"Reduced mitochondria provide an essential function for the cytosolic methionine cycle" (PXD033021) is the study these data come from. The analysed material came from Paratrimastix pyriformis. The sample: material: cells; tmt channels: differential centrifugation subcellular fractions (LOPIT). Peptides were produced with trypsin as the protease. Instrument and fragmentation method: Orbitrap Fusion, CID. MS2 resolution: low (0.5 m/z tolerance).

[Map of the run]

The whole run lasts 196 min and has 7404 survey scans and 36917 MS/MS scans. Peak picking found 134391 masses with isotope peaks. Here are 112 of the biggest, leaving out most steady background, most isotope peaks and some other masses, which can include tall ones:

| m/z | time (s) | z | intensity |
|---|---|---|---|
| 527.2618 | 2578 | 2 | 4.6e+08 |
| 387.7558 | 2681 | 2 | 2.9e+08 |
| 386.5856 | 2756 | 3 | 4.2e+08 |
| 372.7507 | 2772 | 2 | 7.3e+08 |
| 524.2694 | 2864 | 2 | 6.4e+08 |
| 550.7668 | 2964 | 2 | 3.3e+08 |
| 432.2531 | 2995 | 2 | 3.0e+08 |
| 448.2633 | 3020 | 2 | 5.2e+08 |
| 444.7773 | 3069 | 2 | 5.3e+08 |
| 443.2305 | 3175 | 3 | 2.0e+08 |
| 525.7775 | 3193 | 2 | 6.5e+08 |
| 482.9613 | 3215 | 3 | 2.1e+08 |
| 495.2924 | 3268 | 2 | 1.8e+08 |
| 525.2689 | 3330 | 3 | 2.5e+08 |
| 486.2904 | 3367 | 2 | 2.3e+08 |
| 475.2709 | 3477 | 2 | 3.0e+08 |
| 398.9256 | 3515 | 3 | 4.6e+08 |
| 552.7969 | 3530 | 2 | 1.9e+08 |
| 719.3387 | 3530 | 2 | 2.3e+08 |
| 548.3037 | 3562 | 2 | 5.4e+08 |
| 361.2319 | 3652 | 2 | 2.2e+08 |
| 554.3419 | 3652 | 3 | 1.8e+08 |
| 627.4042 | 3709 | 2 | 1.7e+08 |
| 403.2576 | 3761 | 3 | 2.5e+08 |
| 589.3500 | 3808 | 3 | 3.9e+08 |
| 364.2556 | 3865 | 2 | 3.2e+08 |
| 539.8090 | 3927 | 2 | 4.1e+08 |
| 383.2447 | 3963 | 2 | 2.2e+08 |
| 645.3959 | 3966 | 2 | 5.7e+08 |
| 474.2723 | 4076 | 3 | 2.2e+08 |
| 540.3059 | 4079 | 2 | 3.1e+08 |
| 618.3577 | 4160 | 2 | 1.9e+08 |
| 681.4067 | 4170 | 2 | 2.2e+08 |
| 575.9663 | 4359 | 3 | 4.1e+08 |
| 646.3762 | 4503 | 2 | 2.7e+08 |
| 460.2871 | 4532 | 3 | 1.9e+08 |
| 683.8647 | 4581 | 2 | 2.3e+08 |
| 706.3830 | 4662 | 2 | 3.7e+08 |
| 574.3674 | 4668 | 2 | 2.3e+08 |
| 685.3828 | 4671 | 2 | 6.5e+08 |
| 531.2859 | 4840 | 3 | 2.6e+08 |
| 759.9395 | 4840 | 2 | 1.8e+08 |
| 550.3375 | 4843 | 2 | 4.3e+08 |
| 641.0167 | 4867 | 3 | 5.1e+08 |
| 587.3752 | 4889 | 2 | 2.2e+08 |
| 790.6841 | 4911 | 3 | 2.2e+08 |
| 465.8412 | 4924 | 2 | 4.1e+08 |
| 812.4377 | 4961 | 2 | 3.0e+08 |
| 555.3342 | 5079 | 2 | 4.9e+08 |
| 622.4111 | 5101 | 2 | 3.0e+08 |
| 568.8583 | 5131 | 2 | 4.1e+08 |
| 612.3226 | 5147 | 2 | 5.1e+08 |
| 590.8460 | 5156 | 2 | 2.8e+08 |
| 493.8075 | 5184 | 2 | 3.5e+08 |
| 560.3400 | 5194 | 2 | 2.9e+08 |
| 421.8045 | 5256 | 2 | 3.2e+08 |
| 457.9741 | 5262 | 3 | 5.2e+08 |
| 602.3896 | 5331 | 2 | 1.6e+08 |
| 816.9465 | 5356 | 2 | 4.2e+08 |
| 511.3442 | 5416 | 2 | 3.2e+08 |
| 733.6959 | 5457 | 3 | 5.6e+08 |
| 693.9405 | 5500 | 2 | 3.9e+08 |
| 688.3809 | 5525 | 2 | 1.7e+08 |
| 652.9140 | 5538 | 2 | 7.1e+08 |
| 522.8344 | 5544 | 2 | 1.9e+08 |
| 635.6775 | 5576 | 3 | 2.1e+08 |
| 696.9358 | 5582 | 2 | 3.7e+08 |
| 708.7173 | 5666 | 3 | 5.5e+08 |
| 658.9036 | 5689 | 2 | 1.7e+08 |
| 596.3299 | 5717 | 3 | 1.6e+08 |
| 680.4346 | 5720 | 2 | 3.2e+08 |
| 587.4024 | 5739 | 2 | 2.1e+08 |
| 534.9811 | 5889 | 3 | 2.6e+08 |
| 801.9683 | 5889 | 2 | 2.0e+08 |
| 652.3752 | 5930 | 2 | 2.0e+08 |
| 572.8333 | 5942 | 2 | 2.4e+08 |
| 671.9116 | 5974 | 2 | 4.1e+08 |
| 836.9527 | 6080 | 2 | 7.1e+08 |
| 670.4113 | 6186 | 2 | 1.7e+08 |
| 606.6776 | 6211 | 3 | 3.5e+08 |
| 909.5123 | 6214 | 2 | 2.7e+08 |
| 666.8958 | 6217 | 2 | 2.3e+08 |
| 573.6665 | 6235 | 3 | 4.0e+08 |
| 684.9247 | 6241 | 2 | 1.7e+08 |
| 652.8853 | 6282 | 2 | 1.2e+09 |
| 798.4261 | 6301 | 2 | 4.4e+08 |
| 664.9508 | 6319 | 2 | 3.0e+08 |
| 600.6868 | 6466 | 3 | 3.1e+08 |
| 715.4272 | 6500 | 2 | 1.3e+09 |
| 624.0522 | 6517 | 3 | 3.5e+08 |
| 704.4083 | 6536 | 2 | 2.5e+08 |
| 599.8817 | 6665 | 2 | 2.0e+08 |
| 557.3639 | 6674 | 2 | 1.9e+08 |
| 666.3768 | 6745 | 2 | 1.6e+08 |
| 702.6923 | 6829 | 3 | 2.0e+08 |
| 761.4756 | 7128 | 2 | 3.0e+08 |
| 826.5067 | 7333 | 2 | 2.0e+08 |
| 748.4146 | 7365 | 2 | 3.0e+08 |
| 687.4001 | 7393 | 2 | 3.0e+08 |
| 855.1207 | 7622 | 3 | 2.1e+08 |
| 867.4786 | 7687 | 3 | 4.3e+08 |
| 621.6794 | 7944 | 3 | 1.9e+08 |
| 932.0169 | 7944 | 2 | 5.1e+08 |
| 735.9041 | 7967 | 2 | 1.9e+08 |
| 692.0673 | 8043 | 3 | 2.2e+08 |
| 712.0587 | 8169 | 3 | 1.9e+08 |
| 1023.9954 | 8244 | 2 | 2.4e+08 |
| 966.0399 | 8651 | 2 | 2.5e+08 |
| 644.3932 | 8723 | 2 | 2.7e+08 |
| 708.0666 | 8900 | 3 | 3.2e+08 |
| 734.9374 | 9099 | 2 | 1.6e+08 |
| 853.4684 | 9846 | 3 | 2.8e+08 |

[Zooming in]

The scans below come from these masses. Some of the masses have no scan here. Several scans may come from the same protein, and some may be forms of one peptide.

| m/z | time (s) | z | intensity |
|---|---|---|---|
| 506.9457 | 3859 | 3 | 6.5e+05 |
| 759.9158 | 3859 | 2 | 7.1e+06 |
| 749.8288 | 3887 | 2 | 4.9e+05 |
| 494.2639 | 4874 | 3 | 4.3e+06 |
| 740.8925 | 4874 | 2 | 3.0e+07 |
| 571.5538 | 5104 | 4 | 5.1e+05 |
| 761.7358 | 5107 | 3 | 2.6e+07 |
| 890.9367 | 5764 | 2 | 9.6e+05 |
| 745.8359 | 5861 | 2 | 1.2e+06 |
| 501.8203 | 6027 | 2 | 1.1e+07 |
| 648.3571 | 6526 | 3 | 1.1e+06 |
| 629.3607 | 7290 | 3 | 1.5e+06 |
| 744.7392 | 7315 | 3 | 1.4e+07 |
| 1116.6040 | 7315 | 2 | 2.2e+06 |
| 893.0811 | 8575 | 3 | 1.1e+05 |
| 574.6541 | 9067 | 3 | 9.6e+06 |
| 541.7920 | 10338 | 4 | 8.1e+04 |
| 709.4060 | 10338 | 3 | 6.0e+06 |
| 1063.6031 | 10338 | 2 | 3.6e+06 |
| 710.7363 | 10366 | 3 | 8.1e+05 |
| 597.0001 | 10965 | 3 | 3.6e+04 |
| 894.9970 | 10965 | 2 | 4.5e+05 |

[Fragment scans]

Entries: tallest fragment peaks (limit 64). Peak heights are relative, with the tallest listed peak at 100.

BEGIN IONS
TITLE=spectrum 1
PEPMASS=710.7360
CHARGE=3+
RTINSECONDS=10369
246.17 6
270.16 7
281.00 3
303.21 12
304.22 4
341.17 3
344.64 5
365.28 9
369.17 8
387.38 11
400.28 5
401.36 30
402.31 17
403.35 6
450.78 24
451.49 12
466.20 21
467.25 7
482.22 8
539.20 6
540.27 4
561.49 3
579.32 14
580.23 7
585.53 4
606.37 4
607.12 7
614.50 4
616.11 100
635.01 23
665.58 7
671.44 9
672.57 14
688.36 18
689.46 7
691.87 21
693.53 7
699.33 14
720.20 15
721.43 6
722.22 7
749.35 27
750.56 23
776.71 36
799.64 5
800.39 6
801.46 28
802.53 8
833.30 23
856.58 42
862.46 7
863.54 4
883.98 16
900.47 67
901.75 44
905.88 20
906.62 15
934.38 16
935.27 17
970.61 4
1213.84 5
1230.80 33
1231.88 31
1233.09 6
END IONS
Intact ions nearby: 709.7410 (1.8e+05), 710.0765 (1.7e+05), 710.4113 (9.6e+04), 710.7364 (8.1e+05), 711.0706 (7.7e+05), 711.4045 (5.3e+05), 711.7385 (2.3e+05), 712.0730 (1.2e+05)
Identified fragments:
| m/z | ion |
|---|---|
| 365.28 | y2 +W[Trp->Kynurenin]R |
| 466.20 | y3 +T |
| 579.32 | y4 +L |
| 749.35 | y6 +GI |
| 862.46 | y7 +L |
| 1230.80 | y11 |
| 616.11 | y11++ |
| 665.58 | y12++ +V |
| 400.28 | b2 +[TMT6plex]-GI |
| 688.36 | b4 +C[Carbamidomethyl]Q |
| 801.46 | b5 +I |
| 401.36 | b5++ |
| 900.47 | b6 +V |
| 450.78 | b6++ |
| 585.53 | b9++ +PGD |
| 635.01 | b10++ +V |
| 691.87 | b11++ +L |
| 720.20 | b12++ +G |
| 776.71 | b13++ +I |
| 833.30 | b14++ +L |
| 883.98 | b15++ +T |
| 467.25 | y3 M+1 |
| 689.46 | b4 M+1 |
| 802.53 | b5 M+1 |
| 863.54 | y7 M+1 |
| 1231.88 | y11 M+1 |
Proposed sequence: [TMT6plex]-GIC[Carbamidomethyl]QIVPGDVLGILTW[Trp->Kynurenin]R (very likely)
Source protein: E3 ubiquitin-protein ligase HERC2 (PAPYR_6903, A0ABQ8UH86)

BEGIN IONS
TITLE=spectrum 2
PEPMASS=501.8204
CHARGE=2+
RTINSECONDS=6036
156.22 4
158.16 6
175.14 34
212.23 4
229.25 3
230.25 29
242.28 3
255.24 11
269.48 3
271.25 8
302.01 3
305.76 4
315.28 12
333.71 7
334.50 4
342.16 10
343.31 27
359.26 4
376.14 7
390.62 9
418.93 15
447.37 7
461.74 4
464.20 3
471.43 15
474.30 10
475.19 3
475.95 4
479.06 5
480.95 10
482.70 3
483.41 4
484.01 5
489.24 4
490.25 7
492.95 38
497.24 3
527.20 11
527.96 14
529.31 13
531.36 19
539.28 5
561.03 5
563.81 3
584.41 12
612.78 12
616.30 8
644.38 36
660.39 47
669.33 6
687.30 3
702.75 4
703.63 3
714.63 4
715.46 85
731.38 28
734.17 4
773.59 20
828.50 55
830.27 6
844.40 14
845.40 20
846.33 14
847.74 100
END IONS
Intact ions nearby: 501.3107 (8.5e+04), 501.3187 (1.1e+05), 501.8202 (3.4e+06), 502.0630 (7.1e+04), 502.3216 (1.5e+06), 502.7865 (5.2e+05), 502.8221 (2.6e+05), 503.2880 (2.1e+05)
Identified fragments:
| m/z | ion |
|---|---|
| 175.14 | y1 +R |
| 359.26 | y3 +AI |
| 529.31 | y5 +GI |
| 660.39 | y6 +M |
| 343.31 | b1 +[TMT6plex]-L |
| 474.30 | b2 +M |
| 531.36 | b3 +G |
| 644.38 | b4 +I |
| 715.46 | b5 +A |
| 828.50 | b6 +I |
| 158.16 | y1-NH3 |
| 271.25 | y2-NH3 |
| 342.16 | y3-NH3 |
| 315.28 | a1 |
| 492.95 | precursor-H2O++ |
| 475.19 | b2 M+1 |
Proposed sequence: [TMT6plex]-LMGIAIR (toss-up); or [TMT6plex]-IMGIALR (toss-up)
The sequence fits with Ile and with Leu.
Source protein: E3 ubiquitin-protein ligase HERC2 (PAPYR_6903, A0ABQ8UH86)

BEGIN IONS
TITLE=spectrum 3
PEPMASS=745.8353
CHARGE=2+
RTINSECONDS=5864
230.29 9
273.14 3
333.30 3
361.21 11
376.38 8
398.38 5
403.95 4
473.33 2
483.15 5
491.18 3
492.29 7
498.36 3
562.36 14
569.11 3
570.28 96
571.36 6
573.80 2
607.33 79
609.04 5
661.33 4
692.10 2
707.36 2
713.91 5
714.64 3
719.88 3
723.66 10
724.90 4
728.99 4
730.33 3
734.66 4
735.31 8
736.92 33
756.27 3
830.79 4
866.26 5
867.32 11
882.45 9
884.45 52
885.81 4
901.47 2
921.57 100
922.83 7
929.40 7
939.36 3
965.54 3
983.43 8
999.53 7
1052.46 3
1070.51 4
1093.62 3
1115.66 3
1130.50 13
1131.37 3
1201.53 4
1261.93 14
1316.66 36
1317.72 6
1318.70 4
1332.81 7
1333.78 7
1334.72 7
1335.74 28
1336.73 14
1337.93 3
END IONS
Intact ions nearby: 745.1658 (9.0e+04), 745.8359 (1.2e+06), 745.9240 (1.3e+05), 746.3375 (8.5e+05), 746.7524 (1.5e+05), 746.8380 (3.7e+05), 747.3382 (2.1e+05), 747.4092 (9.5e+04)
Identified fragments:
| m/z | ion |
|---|---|
| 884.45 | y7 |
| 999.53 | y8 +D |
| 1130.50 | y9 +M |
| 361.21 | b1 +[TMT6plex]-M |
| 492.29 | b2 +M |
| 607.33 | b3 +D |
| 735.31 | b4 +Q |
| 882.45 | b5 +F |
| 983.43 | b6 +T |
| 1070.51 | b7 +S |
| 1201.53 | b8 +M |
| 1316.66 | b9 +D |
| 273.14 | y2-NH3 |
| 491.18 | y4-NH3 |
| 867.32 | y7-NH3 |
| 965.54 | b6-H2O |
| 1052.46 | b7-H2O |
| 333.30 | a1 |
| 707.36 | a4 |
| 736.92 | precursor-H2O++ |
| 1131.37 | y9 M+1 |
| 1317.72 | b9 M+1 |
Proposed sequence: [TMT6plex]-MMDQFTSMDR (near certain)
Source protein: E3 ubiquitin-protein ligase HERC2 (PAPYR_6903, A0ABQ8UH86)

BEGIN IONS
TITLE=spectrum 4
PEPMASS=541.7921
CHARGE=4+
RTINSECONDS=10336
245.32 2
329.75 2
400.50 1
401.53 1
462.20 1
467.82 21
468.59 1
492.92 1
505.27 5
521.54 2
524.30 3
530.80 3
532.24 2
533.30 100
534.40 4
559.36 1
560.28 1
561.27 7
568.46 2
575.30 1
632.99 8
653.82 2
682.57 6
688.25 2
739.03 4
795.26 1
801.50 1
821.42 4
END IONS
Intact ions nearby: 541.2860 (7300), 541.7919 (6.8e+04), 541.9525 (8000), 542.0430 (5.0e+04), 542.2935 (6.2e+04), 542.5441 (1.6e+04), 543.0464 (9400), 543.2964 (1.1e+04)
Identified fragments:
| m/z | ion |
|---|---|
| 632.99 | y11++ |
| 682.57 | y12++ +V |
| 532.24 | a3 |
Proposed sequence: [TMT6plex]-GIC[Carbamidomethyl]QIVPGDVLGILTWR + a calcium ion in place of two protons (+37.947 Da) (site open) (toss-up)
Source protein: E3 ubiquitin-protein ligase HERC2 (PAPYR_6903, A0ABQ8UH86), if the peptide is right

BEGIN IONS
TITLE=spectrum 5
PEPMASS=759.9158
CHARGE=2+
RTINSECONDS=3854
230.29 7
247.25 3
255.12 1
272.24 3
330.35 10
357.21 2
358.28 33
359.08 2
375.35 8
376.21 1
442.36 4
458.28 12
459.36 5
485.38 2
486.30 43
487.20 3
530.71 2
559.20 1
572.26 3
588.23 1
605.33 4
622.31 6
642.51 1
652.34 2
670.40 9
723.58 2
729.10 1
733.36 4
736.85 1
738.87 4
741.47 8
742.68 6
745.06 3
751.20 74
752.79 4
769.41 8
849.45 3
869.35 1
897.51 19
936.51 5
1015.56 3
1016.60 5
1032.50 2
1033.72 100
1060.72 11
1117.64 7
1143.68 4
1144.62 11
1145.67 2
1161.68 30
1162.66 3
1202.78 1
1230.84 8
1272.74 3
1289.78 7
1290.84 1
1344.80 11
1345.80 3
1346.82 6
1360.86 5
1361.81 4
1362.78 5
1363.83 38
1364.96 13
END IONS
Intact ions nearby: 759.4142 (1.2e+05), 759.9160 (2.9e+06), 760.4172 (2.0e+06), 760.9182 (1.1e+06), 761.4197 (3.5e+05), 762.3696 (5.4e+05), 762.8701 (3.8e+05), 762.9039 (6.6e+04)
Identified fragments:
| m/z | ion |
|---|---|
| 459.36 | y4 |
| 622.31 | y5 +Y |
| 849.45 | y7 +VQ |
| 936.51 | y8 +S |
| 1033.72 | y9 +P |
| 1161.68 | y10 +Q |
| 358.28 | b1 +[TMT6plex]-Q |
| 486.30 | b2 +Q |
| 670.40 | b4 +PS |
| 769.41 | b5 +V |
| 897.51 | b6 +Q |
| 1060.72 | b7 +Y |
| 1117.64 | b8 +G |
| 1230.84 | b9 +L |
| 1344.80 | b10 +N |
| 272.24 | y2-NH3 |
| 442.36 | y4-NH3 |
| 605.33 | y5-NH3 |
| 733.36 | y6-NH3 |
| 1015.56 | y9-H2O |
| 1016.60 | y9-NH3 |
| 1143.68 | y10-H2O |
| 1144.62 | y10-NH3 |
| 652.34 | b4-H2O |
| 330.35 | a1 |
| 458.28 | a2 |
| 741.47 | a5 |
| 751.20 | precursor-H2O++ |
| 359.08 | b1 M+1 |
| 487.20 | b2 M+1 |
| 1145.67 | y10-NH3 M+1 |
| 1162.66 | y10 M+1 |
| 1345.80 | b10 M+1 |
Proposed sequence: [TMT6plex]-QQPSVQYGLNR (near certain)
Source protein: E3 ubiquitin-protein ligase HERC2 (PAPYR_6903, A0ABQ8UH86)

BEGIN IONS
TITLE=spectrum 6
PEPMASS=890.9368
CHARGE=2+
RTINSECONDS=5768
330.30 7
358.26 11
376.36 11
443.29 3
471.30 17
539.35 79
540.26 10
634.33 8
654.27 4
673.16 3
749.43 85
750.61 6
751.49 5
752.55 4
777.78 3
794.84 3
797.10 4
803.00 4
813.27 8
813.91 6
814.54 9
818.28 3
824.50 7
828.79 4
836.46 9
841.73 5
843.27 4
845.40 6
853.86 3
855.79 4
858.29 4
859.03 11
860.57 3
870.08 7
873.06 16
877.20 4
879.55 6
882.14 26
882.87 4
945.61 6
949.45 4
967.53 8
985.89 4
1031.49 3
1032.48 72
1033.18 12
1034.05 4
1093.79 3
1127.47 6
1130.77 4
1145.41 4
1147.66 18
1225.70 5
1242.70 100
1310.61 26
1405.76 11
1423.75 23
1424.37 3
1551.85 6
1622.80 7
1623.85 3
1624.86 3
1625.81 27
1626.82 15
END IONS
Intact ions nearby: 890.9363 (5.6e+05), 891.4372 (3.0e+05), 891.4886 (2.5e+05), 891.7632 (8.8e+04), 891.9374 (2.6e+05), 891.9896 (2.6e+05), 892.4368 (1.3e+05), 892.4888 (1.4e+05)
Identified fragments:
| m/z | ion |
|---|---|
| 376.36 | y1 +K[TMT6plex] |
| 539.35 | y2 +Y |
| 654.27 | y3 +D |
| 814.54 | y4 +C[Carbamidomethyl] |
| 945.61 | y5 +M |
| 1032.48 | y6 +S |
| 1147.66 | y7 +D |
| 1310.61 | y8 +Y |
| 1423.75 | y9 +L |
| 358.26 | b1 +[TMT6plex]-Q |
| 471.30 | b2 +L |
| 634.33 | b3 +Y |
| 749.43 | b4 +D |
| 836.46 | b5 +S |
| 967.53 | b6 +M |
| 1127.47 | b7 +C[Carbamidomethyl] |
| 1242.70 | b8 +D |
| 949.45 | b6-H2O |
| 1225.70 | b8-NH3 |
| 330.30 | a1 |
| 443.29 | a2 |
| 1405.76 | b9 or y9-H2O |
| 882.14 | precursor-H2O++ |
| 540.26 | y2 M+1 |
| 750.61 | b4 M+1 |
Proposed sequence: [TMT6plex]-QLYDSMC[Carbamidomethyl]DYK[TMT6plex] (near certain)
Source protein: E3 ubiquitin-protein ligase HERC2 (PAPYR_6903, A0ABQ8UH86)

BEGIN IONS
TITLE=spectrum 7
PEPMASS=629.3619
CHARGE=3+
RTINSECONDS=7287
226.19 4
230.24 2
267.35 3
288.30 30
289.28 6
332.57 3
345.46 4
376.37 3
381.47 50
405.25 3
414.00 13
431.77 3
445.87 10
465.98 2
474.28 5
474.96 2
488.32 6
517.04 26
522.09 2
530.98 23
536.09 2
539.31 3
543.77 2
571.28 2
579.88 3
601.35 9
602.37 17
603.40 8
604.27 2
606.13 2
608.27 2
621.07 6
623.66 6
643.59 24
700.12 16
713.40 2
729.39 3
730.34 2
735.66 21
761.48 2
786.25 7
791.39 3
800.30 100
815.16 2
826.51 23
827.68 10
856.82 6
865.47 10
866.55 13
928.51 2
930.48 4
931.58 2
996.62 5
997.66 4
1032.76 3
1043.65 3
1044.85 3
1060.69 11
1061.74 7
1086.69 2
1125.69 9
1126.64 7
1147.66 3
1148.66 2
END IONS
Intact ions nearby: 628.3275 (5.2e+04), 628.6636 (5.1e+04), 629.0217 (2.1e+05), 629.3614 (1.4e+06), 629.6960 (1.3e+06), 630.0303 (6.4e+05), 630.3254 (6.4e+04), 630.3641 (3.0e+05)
Identified fragments:
| m/z | ion |
|---|---|
| 288.30 | y2 +IR |
| 488.32 | y4 +AE |
| 601.35 | y5 +I |
| 729.39 | y6 +Q |
| 826.51 | y7 +P |
| 414.00 | y7++ |
| 996.62 | y9 +GL |
| 1125.69 | y10 +E |
| 621.07 | y11++ +D |
| 267.35 | b2++ +[TMT6plex]-FR |
| 761.48 | b4 +LD |
| 381.47 | b4++ |
| 445.87 | b5++ +E |
| 474.28 | b6++ +G |
| 1060.69 | b7 +L |
| 530.98 | b7++ |
| 643.59 | b9++ +PQ |
| 700.12 | b10++ +I |
| 735.66 | b11++ +A |
| 800.30 | b12++ +E |
| 930.48 | b6-NH3 |
| 1043.65 | b7-NH3 |
| 827.68 | y7 M+1 |
| 931.58 | b6-NH3 M+1 |
| 997.66 | y9 M+1 |
| 1061.74 | b7 M+1 |
| 1126.64 | y10 M+1 |
Proposed sequence: [TMT6plex]-FRLDEGLPQIAEIR (near certain)
Source protein: E3 ubiquitin-protein ligase HERC2 (PAPYR_6903, A0ABQ8UH86)

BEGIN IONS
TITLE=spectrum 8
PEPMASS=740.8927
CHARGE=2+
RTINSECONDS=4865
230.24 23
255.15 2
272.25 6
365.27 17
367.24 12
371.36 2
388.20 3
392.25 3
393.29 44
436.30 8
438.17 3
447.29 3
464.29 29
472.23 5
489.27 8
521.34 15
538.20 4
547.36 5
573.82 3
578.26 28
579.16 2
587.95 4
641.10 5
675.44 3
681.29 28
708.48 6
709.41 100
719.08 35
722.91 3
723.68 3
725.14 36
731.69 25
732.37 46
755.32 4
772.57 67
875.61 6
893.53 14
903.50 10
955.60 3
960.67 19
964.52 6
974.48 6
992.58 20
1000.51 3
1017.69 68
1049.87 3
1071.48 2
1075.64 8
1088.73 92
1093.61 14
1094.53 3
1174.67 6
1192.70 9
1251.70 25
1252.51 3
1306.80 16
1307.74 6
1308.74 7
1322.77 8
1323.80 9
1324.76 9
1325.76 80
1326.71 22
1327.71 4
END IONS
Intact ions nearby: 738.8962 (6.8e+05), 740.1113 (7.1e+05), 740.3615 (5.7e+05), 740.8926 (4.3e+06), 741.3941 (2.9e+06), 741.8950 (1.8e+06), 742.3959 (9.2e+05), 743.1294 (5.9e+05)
Identified fragments:
| m/z | ion |
|---|---|
| 388.20 | y3 +VNR |
| 489.27 | y4 +T |
| 675.44 | y6 +SV |
| 772.57 | y7 +P |
| 903.50 | y8 +M |
| 960.67 | y9 +G |
| 1017.69 | y10 +G |
| 1088.73 | y11 +A |
| 393.29 | b1 +[TMT6plex]-Y |
| 464.29 | b2 +A |
| 521.34 | b3 +G |
| 578.26 | b4 +G |
| 709.41 | b5 +M |
| 893.53 | b7 +PS |
| 992.58 | b8 +V |
| 1093.61 | b9 +T |
| 1192.70 | b10 +V |
| 1306.80 | b11 +N |
| 272.25 | y2-NH3 |
| 371.36 | y3-NH3 |
| 1000.51 | y10-NH3 |
| 875.61 | b7-H2O |
| 974.48 | b8-H2O |
| 1075.64 | b9-H2O |
| 1174.67 | b10-H2O |
| 365.27 | a1 |
| 436.30 | a2 |
| 964.52 | a8 |
| 732.37 | precursor-H2O++ |
| 579.16 | b4 M+1 |
| 1094.53 | b9 M+1 |
| 1307.74 | b11 M+1 |
Proposed sequence: [TMT6plex]-YAGGMPSVTVNR (near certain)
Source protein: E3 ubiquitin-protein ligase HERC2 (PAPYR_6903, A0ABQ8UH86)

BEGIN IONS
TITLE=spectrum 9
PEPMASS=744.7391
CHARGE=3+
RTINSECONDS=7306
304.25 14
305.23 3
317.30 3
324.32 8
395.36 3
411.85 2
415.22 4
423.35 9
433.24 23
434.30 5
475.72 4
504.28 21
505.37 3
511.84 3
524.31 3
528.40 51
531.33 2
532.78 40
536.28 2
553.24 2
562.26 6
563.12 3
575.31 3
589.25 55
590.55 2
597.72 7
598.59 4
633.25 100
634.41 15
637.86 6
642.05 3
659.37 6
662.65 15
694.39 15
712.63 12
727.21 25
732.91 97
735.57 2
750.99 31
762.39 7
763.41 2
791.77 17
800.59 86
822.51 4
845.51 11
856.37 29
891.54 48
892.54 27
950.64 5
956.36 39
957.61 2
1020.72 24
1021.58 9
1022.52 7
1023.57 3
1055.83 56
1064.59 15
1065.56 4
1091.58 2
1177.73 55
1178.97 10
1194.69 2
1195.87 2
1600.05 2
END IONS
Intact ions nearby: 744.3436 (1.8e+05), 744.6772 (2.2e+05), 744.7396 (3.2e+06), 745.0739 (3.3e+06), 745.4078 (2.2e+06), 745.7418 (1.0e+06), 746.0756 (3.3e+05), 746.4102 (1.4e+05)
Identified fragments:
| m/z | ion |
|---|---|
| 536.28 | y4 |
| 633.25 | y5 +P |
| 317.30 | y5++ |
| 845.51 | y7 +LV |
| 423.35 | y7++ |
| 1055.83 | y9 +PL |
| 528.40 | y9++ |
| 642.05 | y12++ +GGL |
| 531.33 | b3 +[TMT6plex]-TTV |
| 659.37 | b4 +Q |
| 822.51 | b5 +Y |
| 411.85 | b5++ |
| 950.64 | b6 +Q |
| 504.28 | b7++ +G |
| 1064.59 | b8 +G |
| 532.78 | b8++ |
| 1177.73 | b9 +L |
| 589.25 | b9++ |
| 637.86 | b10++ +P |
| 694.39 | b11++ +L |
| 750.99 | b12++ +L |
| 1600.05 | b13 +V |
| 800.59 | b13++ |
| 791.77 | b13-H2O++ |
| 1020.72 | b17-H2O++ |
| 634.41 | y5 M+1 |
| 1065.56 | b8 M+1 |
Proposed sequence: [TMT6plex]-TTVQYQGGLPLLVPC[Carbamidomethyl]SNR (near certain)
Source protein: E3 ubiquitin-protein ligase HERC2 (PAPYR_6903, A0ABQ8UH86)

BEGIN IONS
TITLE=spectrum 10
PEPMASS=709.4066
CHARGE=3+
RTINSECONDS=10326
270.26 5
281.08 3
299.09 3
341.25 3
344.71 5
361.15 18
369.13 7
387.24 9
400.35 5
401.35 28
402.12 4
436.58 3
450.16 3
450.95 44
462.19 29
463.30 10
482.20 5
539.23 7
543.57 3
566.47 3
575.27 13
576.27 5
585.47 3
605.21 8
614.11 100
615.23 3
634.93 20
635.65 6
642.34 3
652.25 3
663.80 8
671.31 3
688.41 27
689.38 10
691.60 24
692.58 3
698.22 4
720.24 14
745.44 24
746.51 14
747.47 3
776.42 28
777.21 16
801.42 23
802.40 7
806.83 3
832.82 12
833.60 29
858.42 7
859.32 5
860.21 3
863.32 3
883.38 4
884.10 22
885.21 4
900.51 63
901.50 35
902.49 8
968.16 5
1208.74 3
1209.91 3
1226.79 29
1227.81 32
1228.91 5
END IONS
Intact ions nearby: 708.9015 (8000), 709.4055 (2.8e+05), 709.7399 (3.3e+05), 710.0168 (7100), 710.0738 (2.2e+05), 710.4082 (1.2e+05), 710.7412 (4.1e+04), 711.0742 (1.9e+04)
Against scan 1, the neutral mass is about 3.99 Da lighter. Shared peaks include that scan's b5++, b6, b6++, b9++, b10++, b11++, b13++ and b14++. Shifted by that mass: scan 1's y2 to 361.15, y3 to 462.19, y4 to 575.27, y6 to 745.44, y7 to 858.42.
Identified fragments:
| m/z | ion |
|---|---|
| 361.15 | y2 +WR |
| 462.19 | y3 +T |
| 575.27 | y4 +L |
| 745.44 | y6 +GI |
| 858.42 | y7 +L |
| 1226.79 | y11 |
| 614.11 | y11++ |
| 400.35 | b2 +[TMT6plex]-GI |
| 801.42 | b5 +C[Carbamidomethyl]QI |
| 401.35 | b5++ |
| 900.51 | b6 +V |
| 450.95 | b6++ |
| 585.47 | b9++ +PGD |
| 634.93 | b10++ +V |
| 691.60 | b11++ +L |
| 776.42 | b13++ +GI |
| 832.82 | b14++ +L |
| 688.41 | y5 or b4 |
| 720.24 | y13++ or b12++ |
| 463.30 | y3 M+1 |
| 746.51 | y6 M+1 |
| 802.40 | b5 M+1 |
| 859.32 | y7 M+1 |
| 901.50 | b6 M+1 |
Proposed sequence: [TMT6plex]-GIC[Carbamidomethyl]QIVPGDVLGILTWR (near certain)
Source protein: E3 ubiquitin-protein ligase HERC2 (PAPYR_6903, A0ABQ8UH86)

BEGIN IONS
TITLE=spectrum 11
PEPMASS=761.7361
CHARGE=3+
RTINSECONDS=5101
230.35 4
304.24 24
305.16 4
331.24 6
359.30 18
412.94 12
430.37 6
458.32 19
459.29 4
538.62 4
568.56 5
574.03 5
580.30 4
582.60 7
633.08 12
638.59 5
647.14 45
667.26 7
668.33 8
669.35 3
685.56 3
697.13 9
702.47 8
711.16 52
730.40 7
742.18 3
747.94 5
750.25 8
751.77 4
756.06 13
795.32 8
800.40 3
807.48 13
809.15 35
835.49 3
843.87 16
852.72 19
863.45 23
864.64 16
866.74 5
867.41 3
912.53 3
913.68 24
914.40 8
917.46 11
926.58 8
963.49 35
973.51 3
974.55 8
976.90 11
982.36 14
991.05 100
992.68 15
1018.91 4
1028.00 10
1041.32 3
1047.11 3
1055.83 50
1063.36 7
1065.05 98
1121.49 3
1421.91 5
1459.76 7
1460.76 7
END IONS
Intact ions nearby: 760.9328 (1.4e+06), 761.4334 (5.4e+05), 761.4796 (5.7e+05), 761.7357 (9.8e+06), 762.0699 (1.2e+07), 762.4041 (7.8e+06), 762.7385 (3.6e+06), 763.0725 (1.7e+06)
Identified fragments:
| m/z | ion |
|---|---|
| 304.24 | y2 +ER |
| 580.30 | y4 +FE |
| 667.26 | y5 +S |
| 863.45 | y7 +PV |
| 1459.76 | y13 |
| 730.40 | y13++ |
| 913.68 | y16++ +PLR |
| 963.49 | y17++ +V |
| 359.30 | b1 +[TMT6plex]-E |
| 458.32 | b2 +V |
| 668.33 | b4 +PL |
| 412.94 | b5++ +R |
| 582.60 | b9++ |
| 647.14 | b10++ +E |
| 711.16 | b11++ +Q |
| 809.15 | b13++ +PV |
| 852.72 | b14++ +S |
| 973.51 | y8-H2O |
| 974.55 | y8-NH3 |
| 807.48 | b5-NH3 |
| 331.24 | a1 |
| 430.37 | a2 |
| 917.46 | b15-H2O++ or b15-NH3++ |
| 756.06 | precursor-H2O+++ |
| 459.29 | b2 M+1 |
| 669.35 | b4 M+1 |
| 864.64 | y7 M+1 |
| 1460.76 | y13 M+1 |
Proposed sequence: [TMT6plex]-EVPLRPNGAEQPVSFEER (near certain)
Source protein: E3 ubiquitin-protein ligase HERC2 (PAPYR_6903, A0ABQ8UH86)

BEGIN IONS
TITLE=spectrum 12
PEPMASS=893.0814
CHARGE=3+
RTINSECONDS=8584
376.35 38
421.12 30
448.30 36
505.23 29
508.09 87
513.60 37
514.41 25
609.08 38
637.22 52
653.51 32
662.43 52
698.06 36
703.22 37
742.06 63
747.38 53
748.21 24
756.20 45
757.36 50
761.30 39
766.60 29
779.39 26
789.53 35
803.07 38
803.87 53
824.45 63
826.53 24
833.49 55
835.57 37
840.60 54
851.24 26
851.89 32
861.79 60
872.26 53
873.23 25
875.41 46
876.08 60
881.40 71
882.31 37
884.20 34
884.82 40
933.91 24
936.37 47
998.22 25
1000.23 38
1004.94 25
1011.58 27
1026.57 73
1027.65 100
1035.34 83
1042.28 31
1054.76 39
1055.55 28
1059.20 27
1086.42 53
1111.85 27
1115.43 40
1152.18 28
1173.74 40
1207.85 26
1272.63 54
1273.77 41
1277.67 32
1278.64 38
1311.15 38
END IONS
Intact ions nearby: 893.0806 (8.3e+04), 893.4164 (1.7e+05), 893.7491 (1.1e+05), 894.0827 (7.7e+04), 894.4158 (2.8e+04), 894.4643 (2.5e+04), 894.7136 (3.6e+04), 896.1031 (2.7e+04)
Identified fragments:
| m/z | ion |
|---|---|
| 421.12 | y3 +MDR |
| 508.09 | y4 +S |
| 609.08 | y5 +T |
| 756.20 | y6 +F |
| 884.20 | y7 +Q |
| 1277.67 | y10 +MM[Oxidation]D |
| 703.22 | y11++ +Q |
| 826.53 | y13++ +FV |
| 933.91 | y15++ +TI |
| 1054.76 | y17++ +EN |
| 1026.57 | b7 |
| 1173.74 | b8 +F |
| 1272.63 | b9 +V |
| 766.60 | b11++ +QM |
| 1035.34 | b15++ |
| 1273.77 | b9 M+1 |
Proposed sequence: [TMT6plex]-QNPENTIFVQMM[Oxidation]DQFTSMDR (likely); or [TMT6plex]-QNPENTIFVQM[Oxidation]MDQFTSMDR (long shot)
The site of the modification is ambiguous.
Source protein: E3 ubiquitin-protein ligase HERC2 (PAPYR_6903, A0ABQ8UH86)

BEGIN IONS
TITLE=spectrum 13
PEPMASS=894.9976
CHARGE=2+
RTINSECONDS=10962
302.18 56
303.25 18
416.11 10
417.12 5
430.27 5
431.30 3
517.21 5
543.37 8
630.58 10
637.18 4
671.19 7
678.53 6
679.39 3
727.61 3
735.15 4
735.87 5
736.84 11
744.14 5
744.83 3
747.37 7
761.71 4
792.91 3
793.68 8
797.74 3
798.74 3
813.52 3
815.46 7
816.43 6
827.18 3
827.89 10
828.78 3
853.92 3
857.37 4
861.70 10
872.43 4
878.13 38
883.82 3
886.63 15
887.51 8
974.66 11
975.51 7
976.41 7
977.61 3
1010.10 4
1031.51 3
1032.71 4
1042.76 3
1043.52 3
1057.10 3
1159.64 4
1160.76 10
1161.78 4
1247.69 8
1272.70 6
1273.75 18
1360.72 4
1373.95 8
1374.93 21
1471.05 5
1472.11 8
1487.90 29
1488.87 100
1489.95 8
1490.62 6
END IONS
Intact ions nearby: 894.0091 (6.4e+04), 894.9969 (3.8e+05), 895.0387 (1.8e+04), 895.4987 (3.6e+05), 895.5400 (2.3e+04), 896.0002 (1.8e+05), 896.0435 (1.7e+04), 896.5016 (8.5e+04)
Identified fragments:
| m/z | ion |
|---|---|
| 302.18 | y2 +PW |
| 416.11 | y3 +N |
| 517.21 | y4 +T |
| 630.58 | y5 +L |
| 815.46 | y7 +GQ |
| 1042.76 | y9 +NL |
| 430.27 | b2 +[TMT6plex]-SL |
| 543.37 | b3 +I |
| 747.37 | b5 +GF |
| 861.70 | b6 +N |
| 974.66 | b7 +L |
| 1031.51 | b8 +G |
| 1159.64 | b9 +Q |
| 1272.70 | b10 +L |
| 1373.95 | b11 +T |
| 1487.90 | b12 +N |
| 975.51 | b7 M+1 |
Proposed sequence: [TMT6plex]-SLIGFNLGQLTNPW (near certain)
Source protein: E3 ubiquitin-protein ligase HERC2 (PAPYR_6903, A0ABQ8UH86)

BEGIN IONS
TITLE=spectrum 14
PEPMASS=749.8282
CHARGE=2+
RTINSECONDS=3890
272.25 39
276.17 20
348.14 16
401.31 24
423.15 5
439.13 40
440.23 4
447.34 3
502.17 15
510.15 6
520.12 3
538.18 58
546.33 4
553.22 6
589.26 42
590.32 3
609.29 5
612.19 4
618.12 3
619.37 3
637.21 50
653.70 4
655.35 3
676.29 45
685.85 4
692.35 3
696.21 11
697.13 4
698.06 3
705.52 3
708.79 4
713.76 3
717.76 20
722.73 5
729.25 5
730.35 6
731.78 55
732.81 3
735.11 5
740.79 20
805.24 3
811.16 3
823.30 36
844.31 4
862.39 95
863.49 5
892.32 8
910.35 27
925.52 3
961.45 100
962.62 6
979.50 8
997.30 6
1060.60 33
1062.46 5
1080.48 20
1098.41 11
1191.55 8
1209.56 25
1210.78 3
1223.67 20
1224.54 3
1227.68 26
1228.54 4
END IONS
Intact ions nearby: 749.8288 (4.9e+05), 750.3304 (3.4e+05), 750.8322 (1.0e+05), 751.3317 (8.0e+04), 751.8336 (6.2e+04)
Identified fragments:
| m/z | ion |
|---|---|
| 272.25 | y2 +PR |
| 401.31 | y3 +E |
| 502.17 | y4 +T |
| 589.26 | y5 +S |
| 676.29 | y6 +S |
| 862.39 | y8 +DA |
| 961.45 | y9 +V |
| 1060.60 | y10 +V |
| 1223.67 | y11 +Y |
| 692.35 | y12++ +C[Carbamidomethyl] |
| 276.17 | b2 +DC[Carbamidomethyl] |
| 439.13 | b3 +Y |
| 538.18 | b4 +V |
| 637.21 | b5 +V |
| 823.30 | b7 +DA |
| 910.35 | b8 +S |
| 997.30 | b9 +S |
| 1098.41 | b10 +T |
| 729.25 | y7-H2O |
| 730.35 | y7-NH3 |
| 844.31 | y8-H2O |
| 520.12 | b4-H2O |
| 619.37 | b5-H2O |
| 805.24 | b7-H2O |
| 892.32 | b8-H2O |
| 979.50 | b9-H2O |
| 1080.48 | b10-H2O |
| 1209.56 | b11-H2O |
| 510.15 | a4 |
| 609.29 | a5 |
| 740.79 | precursor-H2O++ |
| 440.23 | b3 M+1 |
| 590.32 | y5 M+1 |
| 863.49 | y8 M+1 |
| 962.62 | y9 M+1 |
| 1224.54 | y11 M+1 |
Proposed sequence: DC[Carbamidomethyl]YVVDASSTEPR (near certain)
Source protein: E3 ubiquitin-protein ligase HERC2 (PAPYR_6903, A0ABQ8UH86)

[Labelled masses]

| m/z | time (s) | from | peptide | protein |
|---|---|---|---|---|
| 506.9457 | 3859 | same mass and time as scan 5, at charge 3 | [TMT6plex]-QQPSVQYGLNR | E3 ubiquitin-protein ligase HERC2 (A0ABQ8UH86) |
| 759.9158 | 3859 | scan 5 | [TMT6plex]-QQPSVQYGLNR | E3 ubiquitin-protein ligase HERC2 (A0ABQ8UH86) |
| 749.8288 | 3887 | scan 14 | DC[Carbamidomethyl]YVVDASSTEPR | E3 ubiquitin-protein ligase HERC2 (A0ABQ8UH86) |
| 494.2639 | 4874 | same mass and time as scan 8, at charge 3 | [TMT6plex]-YAGGMPSVTVNR | E3 ubiquitin-protein ligase HERC2 (A0ABQ8UH86) |
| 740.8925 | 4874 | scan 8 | [TMT6plex]-YAGGMPSVTVNR | E3 ubiquitin-protein ligase HERC2 (A0ABQ8UH86) |
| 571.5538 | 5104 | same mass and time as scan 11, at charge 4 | [TMT6plex]-EVPLRPNGAEQPVSFEER | E3 ubiquitin-protein ligase HERC2 (A0ABQ8UH86) |
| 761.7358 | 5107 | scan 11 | [TMT6plex]-EVPLRPNGAEQPVSFEER | E3 ubiquitin-protein ligase HERC2 (A0ABQ8UH86) |
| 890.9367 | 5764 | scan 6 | [TMT6plex]-QLYDSMC[Carbamidomethyl]DYK[TMT6plex] | E3 ubiquitin-protein ligase HERC2 (A0ABQ8UH86) |
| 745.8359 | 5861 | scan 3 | [TMT6plex]-MMDQFTSMDR | E3 ubiquitin-protein ligase HERC2 (A0ABQ8UH86) |
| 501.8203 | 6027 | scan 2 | [TMT6plex]-LMGIAIR (I or L uncertain) | E3 ubiquitin-protein ligase HERC2 (A0ABQ8UH86) |
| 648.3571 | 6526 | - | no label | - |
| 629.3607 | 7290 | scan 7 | [TMT6plex]-FRLDEGLPQIAEIR | E3 ubiquitin-protein ligase HERC2 (A0ABQ8UH86) |
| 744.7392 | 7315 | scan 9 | [TMT6plex]-TTVQYQGGLPLLVPC[Carbamidomethyl]SNR | E3 ubiquitin-protein ligase HERC2 (A0ABQ8UH86) |
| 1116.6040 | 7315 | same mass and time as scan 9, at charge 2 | [TMT6plex]-TTVQYQGGLPLLVPC[Carbamidomethyl]SNR | E3 ubiquitin-protein ligase HERC2 (A0ABQ8UH86) |
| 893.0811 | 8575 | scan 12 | [TMT6plex]-QNPENTIFVQMM[Oxidation]DQFTSMDR (site uncertain) | E3 ubiquitin-protein ligase HERC2 (A0ABQ8UH86) |
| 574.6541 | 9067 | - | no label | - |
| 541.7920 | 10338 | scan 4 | [TMT6plex]-GIC[Carbamidomethyl]QIVPGDVLGILTWR, carrying a calcium ion in place of two protons (+37.947 Da) at an undetermined site (only a guess) | E3 ubiquitin-protein ligase HERC2 (A0ABQ8UH86), if the peptide is right |
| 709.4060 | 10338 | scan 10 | [TMT6plex]-GIC[Carbamidomethyl]QIVPGDVLGILTWR | E3 ubiquitin-protein ligase HERC2 (A0ABQ8UH86) |
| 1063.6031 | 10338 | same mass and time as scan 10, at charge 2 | [TMT6plex]-GIC[Carbamidomethyl]QIVPGDVLGILTWR | E3 ubiquitin-protein ligase HERC2 (A0ABQ8UH86) |
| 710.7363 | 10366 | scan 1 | [TMT6plex]-GIC[Carbamidomethyl]QIVPGDVLGILTW[Trp->Kynurenin]R | E3 ubiquitin-protein ligase HERC2 (A0ABQ8UH86) |
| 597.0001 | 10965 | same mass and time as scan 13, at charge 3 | [TMT6plex]-SLIGFNLGQLTNPW | E3 ubiquitin-protein ligase HERC2 (A0ABQ8UH86) |
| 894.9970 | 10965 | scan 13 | [TMT6plex]-SLIGFNLGQLTNPW | E3 ubiquitin-protein ligase HERC2 (A0ABQ8UH86) |

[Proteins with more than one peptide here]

- Scans 1, 2, 3, 5, 6, 7, 8, 9, 10, 11, 12, 13 and 14: 12 peptides of E3 ubiquitin-protein ligase HERC2 (PAPYR_6903, A0ABQ8UH86). These scans cover residues 3493-3502, 3582-3592, 3734-3747, 3778-3789, 3794-3813, 3855-3872, 3881-3893, 3904-3910, 4018-4035, 4045-4058 and 4060-4076 of its 4214 residues. Scan 4 may belong here too.